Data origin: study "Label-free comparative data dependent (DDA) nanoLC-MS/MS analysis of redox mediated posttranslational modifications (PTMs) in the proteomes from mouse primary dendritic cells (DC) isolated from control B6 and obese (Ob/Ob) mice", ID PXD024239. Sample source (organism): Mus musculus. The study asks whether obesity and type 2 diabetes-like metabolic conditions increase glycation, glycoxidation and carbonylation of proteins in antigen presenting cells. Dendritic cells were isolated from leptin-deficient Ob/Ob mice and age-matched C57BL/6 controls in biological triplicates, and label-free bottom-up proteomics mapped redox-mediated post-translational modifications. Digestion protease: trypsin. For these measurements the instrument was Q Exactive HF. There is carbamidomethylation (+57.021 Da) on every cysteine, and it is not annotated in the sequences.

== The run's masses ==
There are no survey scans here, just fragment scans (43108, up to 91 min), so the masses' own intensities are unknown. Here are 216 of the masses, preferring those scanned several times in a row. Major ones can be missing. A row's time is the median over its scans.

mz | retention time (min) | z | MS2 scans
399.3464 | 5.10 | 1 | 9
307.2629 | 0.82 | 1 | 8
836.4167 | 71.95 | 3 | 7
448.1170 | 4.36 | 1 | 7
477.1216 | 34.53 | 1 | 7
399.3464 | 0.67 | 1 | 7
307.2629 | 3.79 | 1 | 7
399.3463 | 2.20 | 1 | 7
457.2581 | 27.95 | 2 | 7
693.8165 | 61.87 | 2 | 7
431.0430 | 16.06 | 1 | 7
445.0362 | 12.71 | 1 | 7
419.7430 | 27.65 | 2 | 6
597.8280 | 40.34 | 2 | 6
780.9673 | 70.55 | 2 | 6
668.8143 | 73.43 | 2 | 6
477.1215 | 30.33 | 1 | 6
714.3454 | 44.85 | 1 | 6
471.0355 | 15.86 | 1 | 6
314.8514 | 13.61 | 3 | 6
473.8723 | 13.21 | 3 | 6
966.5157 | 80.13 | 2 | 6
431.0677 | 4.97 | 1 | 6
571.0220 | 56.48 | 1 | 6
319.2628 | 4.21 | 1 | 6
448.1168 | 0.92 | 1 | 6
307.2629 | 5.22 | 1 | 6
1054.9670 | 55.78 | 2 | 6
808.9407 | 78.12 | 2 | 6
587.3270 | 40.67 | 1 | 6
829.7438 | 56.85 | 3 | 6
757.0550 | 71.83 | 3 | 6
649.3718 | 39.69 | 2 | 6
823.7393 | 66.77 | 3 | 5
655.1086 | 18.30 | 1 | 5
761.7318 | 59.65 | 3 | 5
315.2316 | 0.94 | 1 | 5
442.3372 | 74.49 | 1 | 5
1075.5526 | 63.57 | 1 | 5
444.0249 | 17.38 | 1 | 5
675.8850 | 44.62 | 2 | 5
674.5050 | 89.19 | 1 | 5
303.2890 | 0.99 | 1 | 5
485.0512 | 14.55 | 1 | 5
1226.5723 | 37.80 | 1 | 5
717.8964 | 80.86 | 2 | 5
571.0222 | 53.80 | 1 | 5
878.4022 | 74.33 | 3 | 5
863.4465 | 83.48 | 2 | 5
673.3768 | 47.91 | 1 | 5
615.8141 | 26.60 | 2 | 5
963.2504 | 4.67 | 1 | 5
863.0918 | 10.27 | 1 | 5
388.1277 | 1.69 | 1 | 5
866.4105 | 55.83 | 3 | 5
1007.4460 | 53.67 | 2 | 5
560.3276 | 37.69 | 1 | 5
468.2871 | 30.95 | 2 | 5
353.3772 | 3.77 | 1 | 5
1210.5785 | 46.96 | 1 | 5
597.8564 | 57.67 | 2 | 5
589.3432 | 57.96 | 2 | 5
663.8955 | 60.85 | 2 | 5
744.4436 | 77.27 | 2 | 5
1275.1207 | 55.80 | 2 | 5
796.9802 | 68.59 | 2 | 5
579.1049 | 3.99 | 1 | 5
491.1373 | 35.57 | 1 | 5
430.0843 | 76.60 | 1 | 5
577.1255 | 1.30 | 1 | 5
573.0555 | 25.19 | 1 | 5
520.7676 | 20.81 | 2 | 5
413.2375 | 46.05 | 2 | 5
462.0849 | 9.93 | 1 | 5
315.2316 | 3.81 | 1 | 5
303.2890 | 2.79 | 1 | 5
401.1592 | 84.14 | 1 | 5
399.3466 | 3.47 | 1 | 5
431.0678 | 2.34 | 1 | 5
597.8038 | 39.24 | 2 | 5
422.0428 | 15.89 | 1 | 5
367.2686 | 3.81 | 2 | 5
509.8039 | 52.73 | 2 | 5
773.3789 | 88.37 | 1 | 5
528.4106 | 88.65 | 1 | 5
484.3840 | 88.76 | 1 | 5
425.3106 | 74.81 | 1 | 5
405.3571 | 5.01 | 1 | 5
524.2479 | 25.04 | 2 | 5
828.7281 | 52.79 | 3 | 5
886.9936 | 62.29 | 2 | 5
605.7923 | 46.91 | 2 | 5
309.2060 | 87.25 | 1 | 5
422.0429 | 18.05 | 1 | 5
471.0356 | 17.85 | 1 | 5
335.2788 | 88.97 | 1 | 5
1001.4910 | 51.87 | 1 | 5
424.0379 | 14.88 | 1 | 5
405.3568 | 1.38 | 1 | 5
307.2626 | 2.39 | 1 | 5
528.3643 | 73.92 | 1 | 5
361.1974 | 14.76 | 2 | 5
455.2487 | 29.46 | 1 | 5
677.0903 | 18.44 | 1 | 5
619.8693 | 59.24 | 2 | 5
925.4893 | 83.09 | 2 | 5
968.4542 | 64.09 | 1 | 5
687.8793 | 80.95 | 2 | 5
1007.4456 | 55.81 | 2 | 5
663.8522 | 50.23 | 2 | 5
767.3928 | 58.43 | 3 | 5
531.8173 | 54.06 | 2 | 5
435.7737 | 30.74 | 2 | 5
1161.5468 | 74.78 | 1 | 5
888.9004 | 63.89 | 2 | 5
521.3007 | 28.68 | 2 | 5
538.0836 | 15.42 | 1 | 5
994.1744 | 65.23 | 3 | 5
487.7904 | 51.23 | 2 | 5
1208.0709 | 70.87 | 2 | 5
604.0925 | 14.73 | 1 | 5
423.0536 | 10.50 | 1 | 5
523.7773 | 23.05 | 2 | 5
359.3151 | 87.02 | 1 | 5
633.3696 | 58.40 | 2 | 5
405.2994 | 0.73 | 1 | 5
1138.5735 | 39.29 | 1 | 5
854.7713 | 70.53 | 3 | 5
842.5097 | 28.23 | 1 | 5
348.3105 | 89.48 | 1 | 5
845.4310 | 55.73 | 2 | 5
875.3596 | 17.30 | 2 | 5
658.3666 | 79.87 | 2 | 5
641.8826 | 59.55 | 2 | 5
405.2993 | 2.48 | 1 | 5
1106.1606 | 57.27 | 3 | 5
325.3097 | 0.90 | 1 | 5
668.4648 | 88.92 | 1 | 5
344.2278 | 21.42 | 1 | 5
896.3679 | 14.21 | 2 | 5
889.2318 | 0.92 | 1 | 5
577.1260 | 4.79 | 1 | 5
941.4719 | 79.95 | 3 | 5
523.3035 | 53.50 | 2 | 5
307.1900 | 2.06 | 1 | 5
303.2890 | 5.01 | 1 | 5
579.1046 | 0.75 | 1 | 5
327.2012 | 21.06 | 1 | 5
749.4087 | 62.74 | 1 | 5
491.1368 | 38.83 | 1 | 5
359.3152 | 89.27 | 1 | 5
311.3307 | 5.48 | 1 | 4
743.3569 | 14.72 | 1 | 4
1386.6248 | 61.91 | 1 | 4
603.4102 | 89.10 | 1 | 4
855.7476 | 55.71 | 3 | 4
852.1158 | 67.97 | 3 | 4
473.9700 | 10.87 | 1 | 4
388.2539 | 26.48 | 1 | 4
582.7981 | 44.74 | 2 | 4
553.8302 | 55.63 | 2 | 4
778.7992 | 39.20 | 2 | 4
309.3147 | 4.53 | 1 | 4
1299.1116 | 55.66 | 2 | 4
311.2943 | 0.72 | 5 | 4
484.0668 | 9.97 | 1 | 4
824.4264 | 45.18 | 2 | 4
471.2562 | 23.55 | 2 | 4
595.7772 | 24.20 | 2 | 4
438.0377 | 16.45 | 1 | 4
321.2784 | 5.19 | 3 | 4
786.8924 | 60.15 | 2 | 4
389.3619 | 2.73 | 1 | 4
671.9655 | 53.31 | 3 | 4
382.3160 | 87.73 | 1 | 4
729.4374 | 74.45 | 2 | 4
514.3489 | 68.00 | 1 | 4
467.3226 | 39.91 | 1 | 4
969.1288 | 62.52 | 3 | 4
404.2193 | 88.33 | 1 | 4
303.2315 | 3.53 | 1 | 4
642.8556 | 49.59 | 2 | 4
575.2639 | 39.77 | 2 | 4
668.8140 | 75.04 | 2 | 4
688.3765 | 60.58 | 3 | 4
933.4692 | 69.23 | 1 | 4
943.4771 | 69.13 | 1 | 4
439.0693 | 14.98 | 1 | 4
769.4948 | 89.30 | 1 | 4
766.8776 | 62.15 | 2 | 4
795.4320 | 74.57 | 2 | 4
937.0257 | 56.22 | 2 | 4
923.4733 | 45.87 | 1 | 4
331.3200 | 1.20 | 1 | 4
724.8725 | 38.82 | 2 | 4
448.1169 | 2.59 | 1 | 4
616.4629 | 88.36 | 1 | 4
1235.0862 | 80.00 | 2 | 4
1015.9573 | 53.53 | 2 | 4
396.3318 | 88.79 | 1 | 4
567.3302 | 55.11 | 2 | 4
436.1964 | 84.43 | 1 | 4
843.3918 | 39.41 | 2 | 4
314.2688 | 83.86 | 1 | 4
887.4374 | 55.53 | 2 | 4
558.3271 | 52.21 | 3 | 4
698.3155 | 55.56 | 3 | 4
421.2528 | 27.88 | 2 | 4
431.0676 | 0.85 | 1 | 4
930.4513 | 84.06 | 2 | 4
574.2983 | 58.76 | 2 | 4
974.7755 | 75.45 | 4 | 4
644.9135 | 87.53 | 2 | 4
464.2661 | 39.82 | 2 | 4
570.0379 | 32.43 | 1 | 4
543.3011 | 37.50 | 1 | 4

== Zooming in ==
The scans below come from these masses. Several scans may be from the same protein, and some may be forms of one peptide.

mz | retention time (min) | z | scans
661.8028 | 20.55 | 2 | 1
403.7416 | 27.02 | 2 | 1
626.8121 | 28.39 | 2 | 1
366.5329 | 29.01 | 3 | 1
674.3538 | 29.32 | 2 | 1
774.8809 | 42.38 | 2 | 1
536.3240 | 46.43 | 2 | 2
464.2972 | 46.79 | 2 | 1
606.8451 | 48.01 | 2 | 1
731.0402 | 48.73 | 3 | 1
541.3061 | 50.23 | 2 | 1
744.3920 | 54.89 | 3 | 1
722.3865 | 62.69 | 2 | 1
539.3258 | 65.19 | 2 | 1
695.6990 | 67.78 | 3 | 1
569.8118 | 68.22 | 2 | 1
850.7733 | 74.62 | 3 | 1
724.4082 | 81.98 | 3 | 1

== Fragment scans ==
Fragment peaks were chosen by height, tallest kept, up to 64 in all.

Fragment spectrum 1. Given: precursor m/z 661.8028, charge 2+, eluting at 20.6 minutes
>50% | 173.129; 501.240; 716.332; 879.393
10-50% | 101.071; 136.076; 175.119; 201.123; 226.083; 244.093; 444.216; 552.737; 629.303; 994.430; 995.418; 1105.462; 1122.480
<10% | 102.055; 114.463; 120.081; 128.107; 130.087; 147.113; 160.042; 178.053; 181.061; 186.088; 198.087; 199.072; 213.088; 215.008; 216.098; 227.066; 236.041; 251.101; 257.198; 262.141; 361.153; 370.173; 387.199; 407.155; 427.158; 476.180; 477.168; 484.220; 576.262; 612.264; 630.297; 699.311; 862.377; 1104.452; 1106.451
ID: SIQDYSQGGPDR [high, 99%]
Source protein: DNA (cytosine-5)-methyltransferase 1 (Dnmt1, P13864)
Peak labels: imm Q 101.071; imm Y 136.076; a2 173.129; y1 175.119; internal QG 186.088; internal SQ-H2O 198.087; b2 201.123; internal PD 213.088; internal SQ 216.098; internal QD 244.093; y3-NH3 370.173; y3 387.199; internal QDY 407.155; b4 444.216; y5-NH3 484.220; y5 501.240; y10-H2O++ 552.737; y6-NH3 612.264; y6 629.303; y7-NH3 699.311; y7 716.332; y8-NH3 862.377; b8 879.393; y9 994.430; y10-H2O 1104.452; y10-NH3 1105.462; y10 1122.480

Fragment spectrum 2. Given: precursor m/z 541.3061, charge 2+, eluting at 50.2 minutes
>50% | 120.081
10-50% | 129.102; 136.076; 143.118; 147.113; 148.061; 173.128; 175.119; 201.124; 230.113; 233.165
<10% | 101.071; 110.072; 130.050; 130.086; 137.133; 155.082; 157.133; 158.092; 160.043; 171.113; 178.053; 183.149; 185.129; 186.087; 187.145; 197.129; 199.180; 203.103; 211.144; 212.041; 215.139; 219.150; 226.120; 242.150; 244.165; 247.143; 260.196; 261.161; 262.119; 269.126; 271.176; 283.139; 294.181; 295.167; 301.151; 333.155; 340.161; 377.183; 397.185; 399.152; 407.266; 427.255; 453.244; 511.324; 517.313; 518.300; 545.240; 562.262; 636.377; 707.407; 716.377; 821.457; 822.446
ID: IFNATQFIK [high, 99%]
Source protein: Sec1 family domain-containing protein 1 (Scfd1, Q8BRF7)
Peak labels: imm Q 101.071; imm F 120.081; y1-H2O 129.102; y1-NH3 130.086; y1 147.113; a2 233.165; y2 260.196; b2 261.161; internal ATQ-H2O 283.139; internal ATQ 301.151; internal FNA 333.155; internal TQF 377.183; y3 407.266; y4-H2O 517.313; y4-NH3 518.300; y5 636.377; y6 707.407; y7 821.457

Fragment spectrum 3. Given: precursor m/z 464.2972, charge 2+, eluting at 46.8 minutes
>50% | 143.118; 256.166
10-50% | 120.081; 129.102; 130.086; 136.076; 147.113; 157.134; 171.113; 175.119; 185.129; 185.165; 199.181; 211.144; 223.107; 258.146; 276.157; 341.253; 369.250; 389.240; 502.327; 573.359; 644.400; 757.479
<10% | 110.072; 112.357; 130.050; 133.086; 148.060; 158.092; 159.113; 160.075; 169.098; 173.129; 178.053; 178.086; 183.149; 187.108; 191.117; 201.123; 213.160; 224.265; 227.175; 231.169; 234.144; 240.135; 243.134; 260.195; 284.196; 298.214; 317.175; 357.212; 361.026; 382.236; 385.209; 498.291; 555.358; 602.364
ID: AVIAALLEK [high, 99%]
Source protein: RNA cytosine C(5)-methyltransferase NSUN2 (Nsun2, Q1HFZ0)
Peak labels: y1-H2O 129.102; y1-NH3 130.086; a2 143.118; y1 147.113; internal IA-CO 157.134; b2 171.113; internal IA 185.129; internal VI-CO 185.165; internal LL-CO 199.181; internal VI 213.160; internal LL 227.175; internal LE 243.134; internal IAA 256.166; y2-H2O 258.146; y2 276.157; b3 284.196; internal ALL 298.214; internal IAAL 369.250; y3 389.240; y4 502.327; y5-H2O 555.358; y5 573.359; y6 644.400; y7 757.479

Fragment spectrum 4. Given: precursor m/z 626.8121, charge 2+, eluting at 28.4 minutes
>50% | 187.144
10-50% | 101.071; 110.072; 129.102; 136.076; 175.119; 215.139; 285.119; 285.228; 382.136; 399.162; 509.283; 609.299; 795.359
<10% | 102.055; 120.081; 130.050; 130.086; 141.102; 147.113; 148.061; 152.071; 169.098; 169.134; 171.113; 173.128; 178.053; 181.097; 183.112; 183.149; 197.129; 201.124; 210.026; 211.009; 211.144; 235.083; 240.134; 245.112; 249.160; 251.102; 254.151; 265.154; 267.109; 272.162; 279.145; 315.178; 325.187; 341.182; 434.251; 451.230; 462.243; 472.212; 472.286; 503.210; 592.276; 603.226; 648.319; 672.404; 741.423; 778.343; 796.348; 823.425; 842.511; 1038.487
ID: TLGSVGEPINHE [high, 99%]
Source protein: Acetyl-coenzyme A synthetase 2-like, mitochondrial (Acss1, Q99NB1)
Peak labels: imm E 102.055; imm H 110.072; y1-H2O 130.050; y1 148.061; internal LG 171.113; internal PI-CO 183.149; a2 187.144; b2-H2O 197.129; internal PI 211.144; b2 215.139; b3-H2O 254.151; y2-H2O 267.109; b3 272.162; y2 285.119; internal PIN 325.187; b4-H2O 341.182; y3-NH3 382.136; y3 399.162; internal PINH 462.243; y5-NH3 592.276; y5 609.299; y7-NH3 778.343; y7 795.359; y10 1038.487

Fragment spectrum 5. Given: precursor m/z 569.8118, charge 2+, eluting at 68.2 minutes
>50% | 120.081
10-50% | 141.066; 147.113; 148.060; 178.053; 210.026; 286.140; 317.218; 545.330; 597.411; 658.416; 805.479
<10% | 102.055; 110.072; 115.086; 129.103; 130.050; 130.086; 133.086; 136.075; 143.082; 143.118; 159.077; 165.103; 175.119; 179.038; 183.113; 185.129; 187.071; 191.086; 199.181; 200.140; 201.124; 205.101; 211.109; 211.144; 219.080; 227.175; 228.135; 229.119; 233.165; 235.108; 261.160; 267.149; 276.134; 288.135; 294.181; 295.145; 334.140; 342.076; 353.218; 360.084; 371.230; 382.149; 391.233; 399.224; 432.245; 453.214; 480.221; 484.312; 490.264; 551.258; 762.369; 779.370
ID: ADFFLLDGIK [high, 99%]
Source protein: Polyunsaturated fatty acid lipoxygenase ALOX15 (Alox15, P39654)
Peak labels: imm F 120.081; y1-H2O 129.103; y1-NH3 130.086; y1 147.113; a2 159.077; b2 187.071; internal LL-CO 199.181; internal LD-CO 201.124; internal LL 227.175; internal LD 229.119; internal FL-CO 233.165; internal FL 261.160; internal FF-CO 267.149; internal LDG 286.140; internal FF 295.145; y3 317.218; b3 334.140; internal LLDG 399.224; y4 432.245; y5 545.330; y6 658.416; y7 805.479

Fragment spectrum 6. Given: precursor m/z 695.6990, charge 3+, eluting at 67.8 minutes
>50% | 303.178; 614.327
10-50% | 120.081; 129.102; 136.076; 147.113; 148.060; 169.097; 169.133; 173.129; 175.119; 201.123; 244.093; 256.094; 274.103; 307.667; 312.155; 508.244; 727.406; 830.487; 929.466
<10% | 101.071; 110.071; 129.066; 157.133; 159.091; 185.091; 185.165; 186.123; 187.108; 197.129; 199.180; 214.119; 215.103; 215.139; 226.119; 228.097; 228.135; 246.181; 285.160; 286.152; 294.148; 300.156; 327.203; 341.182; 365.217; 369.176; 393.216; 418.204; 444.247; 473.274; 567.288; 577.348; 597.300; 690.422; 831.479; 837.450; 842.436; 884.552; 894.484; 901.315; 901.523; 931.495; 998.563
ID: DGTILNVAATSISDLPVDQR [fairly high, 90%]
Source protein: Polyunsaturated fatty acid lipoxygenase ALOX15 (Alox15, P39654)
Peak labels: imm Q 101.071; internal PV-CO 169.133; internal SI-CO 173.129; y1 175.119; internal NV-CO 186.123; internal VD-CO 187.108; internal PV 197.129; internal SI 201.123; internal NV 214.119; internal VD 215.103; internal TI 215.139; internal LN 228.135; internal DQ 244.093; b3-H2O 256.094; b3 274.103; y2-NH3 286.152; y2 303.178; y5++ 307.667; internal PVD 312.155; internal LNV 327.203; b4-H2O 369.176; y3 418.204; y5-NH3 597.300; y5 614.327; y6 727.406; b9-H2O 837.450; y7 842.436; y8 929.466

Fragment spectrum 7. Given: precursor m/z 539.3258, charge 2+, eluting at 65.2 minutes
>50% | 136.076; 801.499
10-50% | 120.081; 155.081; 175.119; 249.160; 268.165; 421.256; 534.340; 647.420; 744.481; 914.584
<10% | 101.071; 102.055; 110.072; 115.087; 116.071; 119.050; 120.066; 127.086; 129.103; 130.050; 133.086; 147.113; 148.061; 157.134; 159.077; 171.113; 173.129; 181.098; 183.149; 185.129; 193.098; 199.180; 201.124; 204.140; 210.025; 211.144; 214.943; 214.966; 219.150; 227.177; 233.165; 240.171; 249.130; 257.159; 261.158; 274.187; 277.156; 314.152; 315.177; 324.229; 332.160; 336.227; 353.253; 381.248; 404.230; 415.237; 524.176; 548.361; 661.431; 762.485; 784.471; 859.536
ID: YLGPLLFVR [high, 99%]
Source protein: Polyunsaturated fatty acid lipoxygenase ALOX15 (Alox15, P39654)
Peak labels: imm F 120.081; internal GP-CO 127.086; imm Y 136.076; internal GP 155.081; internal LG 171.113; y1 175.119; internal PL-CO 183.149; internal LL-CO 199.180; internal PL 211.144; internal LL 227.177; internal LF-CO 233.165; a2 249.160; y2-NH3 257.159; internal LF 261.158; internal LGP 268.165; y2 274.187; b2 277.156; internal PLL 324.229; internal LGPL 381.248; y3-NH3 404.230; y3 421.256; y4 534.340; y5 647.420; y6 744.481; y7-NH3 784.471; y7 801.499; y8 914.584

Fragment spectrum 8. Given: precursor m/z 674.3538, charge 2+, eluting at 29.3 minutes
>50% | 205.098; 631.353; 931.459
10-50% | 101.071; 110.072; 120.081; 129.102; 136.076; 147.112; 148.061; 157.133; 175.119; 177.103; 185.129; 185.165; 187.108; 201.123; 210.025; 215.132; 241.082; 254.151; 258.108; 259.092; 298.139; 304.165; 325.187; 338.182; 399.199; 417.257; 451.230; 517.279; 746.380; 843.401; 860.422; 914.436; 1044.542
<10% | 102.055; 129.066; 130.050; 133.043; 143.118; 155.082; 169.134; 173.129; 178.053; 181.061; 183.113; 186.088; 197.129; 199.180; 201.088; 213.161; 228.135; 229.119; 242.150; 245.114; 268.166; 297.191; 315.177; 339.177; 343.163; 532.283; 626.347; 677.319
ID: GFVIANDVDNKR [high, 99%]
Source protein: RNA cytosine C(5)-methyltransferase NSUN2 (Nsun2, Q1HFZ0)
Peak labels: imm F 120.081; internal IA-CO 157.133; y1 175.119; a2 177.103; internal IA 185.129; internal VI-CO 185.165; internal AN 186.088; b2 205.098; internal VI 213.161; b3 304.165; y4 532.283; y5 631.353; y6 746.380; y7-NH3 843.401; y7 860.422; b9 931.459; y9 1044.542

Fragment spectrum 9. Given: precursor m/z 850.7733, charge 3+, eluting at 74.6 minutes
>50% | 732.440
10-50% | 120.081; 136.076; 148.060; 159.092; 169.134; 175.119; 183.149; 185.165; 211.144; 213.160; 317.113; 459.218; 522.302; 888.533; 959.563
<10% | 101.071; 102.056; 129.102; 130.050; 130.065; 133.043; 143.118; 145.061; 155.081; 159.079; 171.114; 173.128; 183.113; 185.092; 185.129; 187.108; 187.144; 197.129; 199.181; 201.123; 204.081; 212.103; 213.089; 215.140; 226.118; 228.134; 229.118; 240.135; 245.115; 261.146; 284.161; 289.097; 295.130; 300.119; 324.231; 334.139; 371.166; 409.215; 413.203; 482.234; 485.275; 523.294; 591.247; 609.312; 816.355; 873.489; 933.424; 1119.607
ID: IVFDTQGDGILGAGSCAGVPILFSR [fairly high, 90%]
Source protein: Nuclear pore complex protein Nup133 (Nup133, Q8R0G9)
Peak labels: imm Q 101.071; imm F 120.081; imm C(cam) 133.043; internal GI-CO 143.118; internal GS 145.061; internal VP-CO 169.134; internal GI 171.114; y1 175.119; internal PI-CO 183.149; a2 185.165; internal VP 197.129; internal PI 211.144; b2 213.160; internal AGV 228.134; internal CAG 289.097; y3 409.215; y4 522.302; y6 732.440; y8 888.533; b9 933.424; y9 959.563; y10 1119.607

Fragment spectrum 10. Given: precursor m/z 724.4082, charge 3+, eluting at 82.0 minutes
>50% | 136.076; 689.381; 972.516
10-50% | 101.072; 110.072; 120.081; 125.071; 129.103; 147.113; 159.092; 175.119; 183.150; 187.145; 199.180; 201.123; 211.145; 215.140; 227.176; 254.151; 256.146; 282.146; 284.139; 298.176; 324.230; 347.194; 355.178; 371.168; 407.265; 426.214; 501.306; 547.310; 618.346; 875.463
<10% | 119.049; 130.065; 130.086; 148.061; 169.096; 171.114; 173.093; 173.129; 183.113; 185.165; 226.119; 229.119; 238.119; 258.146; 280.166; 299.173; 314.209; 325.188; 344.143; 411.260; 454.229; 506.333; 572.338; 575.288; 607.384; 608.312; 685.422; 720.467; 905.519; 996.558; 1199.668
ID: LLSPLLTLGQYPWAASLAEK [high, 99%]
Source protein: Nuclear pore complex protein Nup133 (Nup133, Q8R0G9)
Peak labels: imm Q 101.072; y1-H2O 129.103; y1-NH3 130.086; imm Y 136.076; y1 147.113; imm W 159.092; internal LG 171.114; internal LS-CO 173.129; internal LS-H2O 183.113; internal PL-CO 183.150; internal LT-CO 187.145; a2 199.180; internal LS 201.123; internal PL 211.145; internal LT 215.140; b2 227.176; internal PW-CO 256.146; y2-H2O 258.146; internal LSP-H2O 280.166; internal PW 284.139; internal LSP 298.176; internal LGQ 299.173; b3 314.209; internal PLL 324.230; y3 347.194; internal PWA 355.178; b4 411.260; internal PWAA 426.214; b5-H2O 506.333; y5 547.310; y6 618.346; y7 689.381; b7-H2O 720.467; y8 875.463; y9 972.516

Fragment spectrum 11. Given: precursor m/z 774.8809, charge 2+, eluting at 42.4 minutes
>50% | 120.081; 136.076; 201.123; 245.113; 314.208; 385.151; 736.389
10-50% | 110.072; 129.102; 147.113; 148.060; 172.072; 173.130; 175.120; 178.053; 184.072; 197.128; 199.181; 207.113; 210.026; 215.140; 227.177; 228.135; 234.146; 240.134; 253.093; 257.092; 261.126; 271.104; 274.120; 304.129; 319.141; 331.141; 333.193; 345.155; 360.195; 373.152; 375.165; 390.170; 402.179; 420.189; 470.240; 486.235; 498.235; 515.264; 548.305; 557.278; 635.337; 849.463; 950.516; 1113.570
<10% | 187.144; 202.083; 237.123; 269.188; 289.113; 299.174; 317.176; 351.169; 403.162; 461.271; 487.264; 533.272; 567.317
ID: GGSSFYTLTSSNISK [high, 99%]
Source protein: Nuclear pore complex protein Nup133 (Nup133, Q8R0G9)
Peak labels: imm F 120.081; y1-H2O 129.102; imm Y 136.076; y1 147.113; b3-H2O 184.072; b3 202.083; y2 234.146; b4-H2O 271.104; b4 289.113; y4 461.271; y5 548.305; y6 635.337; y7 736.389; y8 849.463; y9 950.516; y10 1113.570

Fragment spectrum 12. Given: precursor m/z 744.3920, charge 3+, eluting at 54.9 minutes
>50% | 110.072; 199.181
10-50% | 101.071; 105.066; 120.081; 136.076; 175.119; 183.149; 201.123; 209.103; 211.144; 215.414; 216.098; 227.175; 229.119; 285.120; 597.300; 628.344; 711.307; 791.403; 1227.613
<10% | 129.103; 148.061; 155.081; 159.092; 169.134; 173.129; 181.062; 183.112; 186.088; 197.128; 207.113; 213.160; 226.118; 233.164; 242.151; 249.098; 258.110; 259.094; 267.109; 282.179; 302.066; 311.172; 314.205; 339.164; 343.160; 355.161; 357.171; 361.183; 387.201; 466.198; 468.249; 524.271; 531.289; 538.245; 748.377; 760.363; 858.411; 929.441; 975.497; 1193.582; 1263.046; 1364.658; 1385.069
ID: LLSQPISQHGQLANFLQAHE [high, 99%]
Source protein: Nuclear pore complex protein Nup133 (Nup133, Q8R0G9)
Peak labels: imm Q 101.071; imm H 110.072; imm F 120.081; y1 148.061; internal LS-CO 173.129; internal LS-H2O 183.112; internal PI-CO 183.149; internal GQ 186.088; a2 199.181; internal LS 201.123; internal AH 209.103; internal PI 211.144; internal SQ 216.098; internal QP 226.118; b2 227.175; internal QL 242.151; y2-H2O 267.109; y2 285.120; b3 314.205; b10++ 531.289; y5 597.300; y7 858.411; y8 929.441; y11 1227.613; y12 1364.658

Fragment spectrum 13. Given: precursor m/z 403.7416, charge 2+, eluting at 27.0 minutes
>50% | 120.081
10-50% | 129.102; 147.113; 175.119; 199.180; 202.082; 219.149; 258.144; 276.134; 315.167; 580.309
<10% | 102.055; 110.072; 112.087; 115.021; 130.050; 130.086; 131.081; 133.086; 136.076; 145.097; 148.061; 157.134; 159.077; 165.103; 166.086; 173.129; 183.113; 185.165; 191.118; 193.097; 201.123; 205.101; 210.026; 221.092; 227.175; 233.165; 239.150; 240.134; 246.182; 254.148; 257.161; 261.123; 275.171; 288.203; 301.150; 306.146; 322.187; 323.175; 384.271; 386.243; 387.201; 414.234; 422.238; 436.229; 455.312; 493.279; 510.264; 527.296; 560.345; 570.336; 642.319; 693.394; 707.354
ID: ILSAFQK [fairly high, 90%]; or ILGTFQK [very low, 5%]
Source protein: Acetyl-coenzyme A synthetase 2-like, mitochondrial (Acss1, Q99NB1) (or a close relative)
Peak labels (top candidate): imm F 120.081; y1-H2O 129.102; y1-NH3 130.086; internal SA-CO 131.081; y1 147.113; internal SA 159.077; internal LS-CO 173.129; internal LS-H2O 183.113; a2 199.180; internal LS 201.123; b2 227.175; y2-H2O 257.161; y2-NH3 258.144; y2 275.171; internal FQ 276.134; internal SAF 306.146; y3 422.238; y4 493.279; y5 580.309; y6 693.394

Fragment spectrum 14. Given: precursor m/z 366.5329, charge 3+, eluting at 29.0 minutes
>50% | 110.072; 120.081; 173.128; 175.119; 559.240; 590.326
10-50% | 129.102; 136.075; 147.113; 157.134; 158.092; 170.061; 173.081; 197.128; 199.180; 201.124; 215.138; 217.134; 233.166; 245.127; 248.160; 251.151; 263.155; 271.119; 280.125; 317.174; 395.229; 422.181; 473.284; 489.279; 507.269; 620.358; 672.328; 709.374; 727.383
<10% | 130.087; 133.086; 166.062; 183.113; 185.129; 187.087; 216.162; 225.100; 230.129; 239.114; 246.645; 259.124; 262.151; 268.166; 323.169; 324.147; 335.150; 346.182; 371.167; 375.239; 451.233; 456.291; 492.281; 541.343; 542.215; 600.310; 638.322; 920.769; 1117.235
ID: LAWHTNLSR [high, 99%]
Source protein: RNA cytosine C(5)-methyltransferase NSUN2 (Nsun2, Q1HFZ0)
Peak labels: imm H 110.072; a2 157.134; y1-NH3 158.092; y1 175.119; b2 185.129; y2-NH3 245.127; y2 262.151; y3 375.239; y4 489.279; y5 590.326; y6-H2O 709.374; y6 727.383

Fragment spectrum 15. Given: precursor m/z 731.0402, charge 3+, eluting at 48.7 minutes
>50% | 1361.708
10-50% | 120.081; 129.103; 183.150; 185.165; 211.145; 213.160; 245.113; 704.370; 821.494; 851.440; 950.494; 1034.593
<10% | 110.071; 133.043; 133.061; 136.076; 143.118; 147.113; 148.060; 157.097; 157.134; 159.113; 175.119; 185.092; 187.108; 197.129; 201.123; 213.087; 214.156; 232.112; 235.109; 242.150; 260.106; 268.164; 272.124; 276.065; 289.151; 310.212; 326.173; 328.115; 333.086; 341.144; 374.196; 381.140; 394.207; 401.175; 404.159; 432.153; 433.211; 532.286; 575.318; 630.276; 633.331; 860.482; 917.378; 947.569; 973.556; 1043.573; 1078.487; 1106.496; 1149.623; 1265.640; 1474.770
ID: VGDCVSVIPDDSSKPLYLAR [fairly high, 90%]
Source protein: DNA (cytosine-5)-methyltransferase 1 (Dnmt1, P13864)
Peak labels: a2 129.103; imm C(cam) 133.043; imm Y 136.076; b2 157.097; y1 175.119; b3 272.124; internal VIP 310.212; internal IPD 326.173; internal PDD 328.115; internal GDC 333.086; a4 404.159; b4 432.153; y10++ 575.318; internal PDDSSK 630.276; y8 947.569; y9 1034.593; y10 1149.623; y12 1361.708; y13 1474.770

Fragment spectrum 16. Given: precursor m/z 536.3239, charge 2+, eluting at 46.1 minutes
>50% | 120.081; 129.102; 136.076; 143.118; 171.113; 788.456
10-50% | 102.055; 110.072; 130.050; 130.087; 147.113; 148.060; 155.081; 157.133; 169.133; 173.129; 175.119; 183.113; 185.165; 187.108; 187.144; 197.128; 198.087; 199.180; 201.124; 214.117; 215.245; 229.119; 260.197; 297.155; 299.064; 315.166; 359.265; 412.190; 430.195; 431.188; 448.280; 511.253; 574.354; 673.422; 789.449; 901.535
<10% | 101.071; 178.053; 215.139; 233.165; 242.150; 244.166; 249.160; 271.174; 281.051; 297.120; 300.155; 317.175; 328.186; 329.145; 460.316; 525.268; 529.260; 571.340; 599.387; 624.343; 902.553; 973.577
ID: VAIDVNTVLK [high, 99%]
Source protein: Nuclear pore complex protein Nup133 (Nup133, Q8R0G9)
Peak labels: y1-H2O 129.102; y1-NH3 130.087; a2 143.118; y1 147.113; b2 171.113; y2 260.197; internal VNT-H2O 297.155; internal AID 300.155; internal VNT 315.166; internal IDV 328.186; internal DVN 329.145; y3 359.265; internal DVNT 430.195; y4 460.316; y5 574.354; y6 673.422; y7 788.456; y8 901.535

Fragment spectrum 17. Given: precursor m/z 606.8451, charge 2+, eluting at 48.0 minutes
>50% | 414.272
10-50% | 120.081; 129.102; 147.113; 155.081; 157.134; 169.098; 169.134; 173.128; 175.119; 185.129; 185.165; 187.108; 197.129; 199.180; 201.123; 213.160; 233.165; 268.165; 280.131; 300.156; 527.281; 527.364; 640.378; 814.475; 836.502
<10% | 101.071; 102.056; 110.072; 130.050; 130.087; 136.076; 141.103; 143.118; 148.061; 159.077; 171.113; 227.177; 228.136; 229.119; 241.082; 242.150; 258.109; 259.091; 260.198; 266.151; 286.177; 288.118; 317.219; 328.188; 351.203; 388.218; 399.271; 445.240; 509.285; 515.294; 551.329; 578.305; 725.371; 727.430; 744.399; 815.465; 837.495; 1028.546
ID: LADVSAELPGLK [high, 99%]
Source protein: RNA cytosine C(5)-methyltransferase NSUN2 (Nsun2, Q1HFZ0)
Peak labels: imm E 102.056; y1-H2O 129.102; y1-NH3 130.087; y1 147.113; a2 157.134; b2 185.129; y2 260.198; internal LPG 268.165; internal SAE 288.118; b3 300.156; y3 317.219; y4 414.272; y7 727.430; y8 814.475

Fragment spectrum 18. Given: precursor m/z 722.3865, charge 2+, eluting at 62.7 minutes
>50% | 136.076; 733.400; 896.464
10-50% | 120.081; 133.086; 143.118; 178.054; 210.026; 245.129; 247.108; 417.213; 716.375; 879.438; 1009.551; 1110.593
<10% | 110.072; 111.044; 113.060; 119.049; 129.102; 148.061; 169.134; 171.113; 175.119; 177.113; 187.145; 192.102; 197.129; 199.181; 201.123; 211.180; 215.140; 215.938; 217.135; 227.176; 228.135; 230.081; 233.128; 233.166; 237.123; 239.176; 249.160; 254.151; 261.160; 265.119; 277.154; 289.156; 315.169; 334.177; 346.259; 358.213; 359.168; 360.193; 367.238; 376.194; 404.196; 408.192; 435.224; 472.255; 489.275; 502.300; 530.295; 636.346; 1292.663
ID: GIYTLYPFINSR [high, 99%]
Source protein: RNA cytosine C(5)-methyltransferase NSUN2 (Nsun2, Q1HFZ0)
Peak labels: imm F 120.081; imm Y 136.076; a2 143.118; b2 171.113; y1 175.119; internal TL-CO 187.145; internal TL-H2O 197.129; internal TL 215.140; internal PF-CO 217.135; internal IN 228.135; internal FI-CO 233.166; internal YT-CO 237.123; internal PF 245.129; internal YT-H2O 247.108; internal IY-CO 249.160; internal FI 261.160; internal YT 265.119; internal IY 277.154; internal INS 315.169; b3 334.177; internal PFI 358.213; y3-NH3 359.168; y3 376.194; internal YPF 408.192; b4-H2O 417.213; b4 435.224; y4-NH3 472.255; y4 489.275; b5-H2O 530.295; y5 636.346; y6-NH3 716.375; y6 733.400; y7-NH3 879.438; y7 896.464; y8 1009.551; y9 1110.593

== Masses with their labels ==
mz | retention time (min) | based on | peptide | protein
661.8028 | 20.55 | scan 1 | SIQDYSQGGPDR | Dnmt1
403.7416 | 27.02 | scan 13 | ILSAFQK | Acss1 (or a close relative)
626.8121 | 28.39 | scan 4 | TLGSVGEPINHE | Acss1
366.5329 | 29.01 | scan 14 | LAWHTNLSR | Nsun2
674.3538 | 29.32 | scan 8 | GFVIANDVDNKR | Nsun2
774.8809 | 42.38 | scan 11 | GGSSFYTLTSSNISK | Nup133
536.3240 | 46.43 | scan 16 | VAIDVNTVLK | Nup133
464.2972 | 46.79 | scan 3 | AVIAALLEK | Nsun2
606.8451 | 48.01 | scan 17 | LADVSAELPGLK | Nsun2
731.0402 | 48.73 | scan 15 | VGDCVSVIPDDSSKPLYLAR | Dnmt1
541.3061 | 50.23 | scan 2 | IFNATQFIK | Scfd1
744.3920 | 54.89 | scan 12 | LLSQPISQHGQLANFLQAHE | Nup133
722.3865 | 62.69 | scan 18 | GIYTLYPFINSR | Nsun2
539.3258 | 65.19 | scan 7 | YLGPLLFVR | Alox15
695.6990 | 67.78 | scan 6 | DGTILNVAATSISDLPVDQR | Alox15
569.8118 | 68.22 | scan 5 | ADFFLLDGIK | Alox15
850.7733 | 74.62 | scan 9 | IVFDTQGDGILGAGSCAGVPILFSR | Nup133
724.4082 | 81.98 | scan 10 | LLSPLLTLGQYPWAASLAEK | Nup133

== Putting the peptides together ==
- Scans 1 and 15: 2 peptides of DNA (cytosine-5)-methyltransferase 1 (Dnmt1, P13864). These scans cover residues 762-781 and 1074-1085 of its 1620 residues.
- Scans 3, 8, 14, 17 and 18: 5 peptides of RNA cytosine C(5)-methyltransferase NSUN2 (Nsun2, Q1HFZ0). These scans cover residues 125-133, 209-220, 330-338, 345-356 and 606-617 of its 757 residues.
- Scans 4 and 13: 2 peptides of Acetyl-coenzyme A synthetase 2-like, mitochondrial (Acss1, Q99NB1). These scans cover residues 405-416 and 667-673 of its 682 residues. 1 of the peptides could also come from a close relative.
- Scans 5, 6 and 7: 3 peptides of Polyunsaturated fatty acid lipoxygenase ALOX15 (Alox15, P39654). These scans cover residues 56-64, 147-166 and 277-286 of its 663 residues.
- Scans 9, 10, 11, 12 and 16: 5 peptides of Nuclear pore complex protein Nup133 (Nup133, Q8R0G9). These scans cover residues 281-295, 441-465, 723-732, 845-864 and 913-932 of its 1155 residues.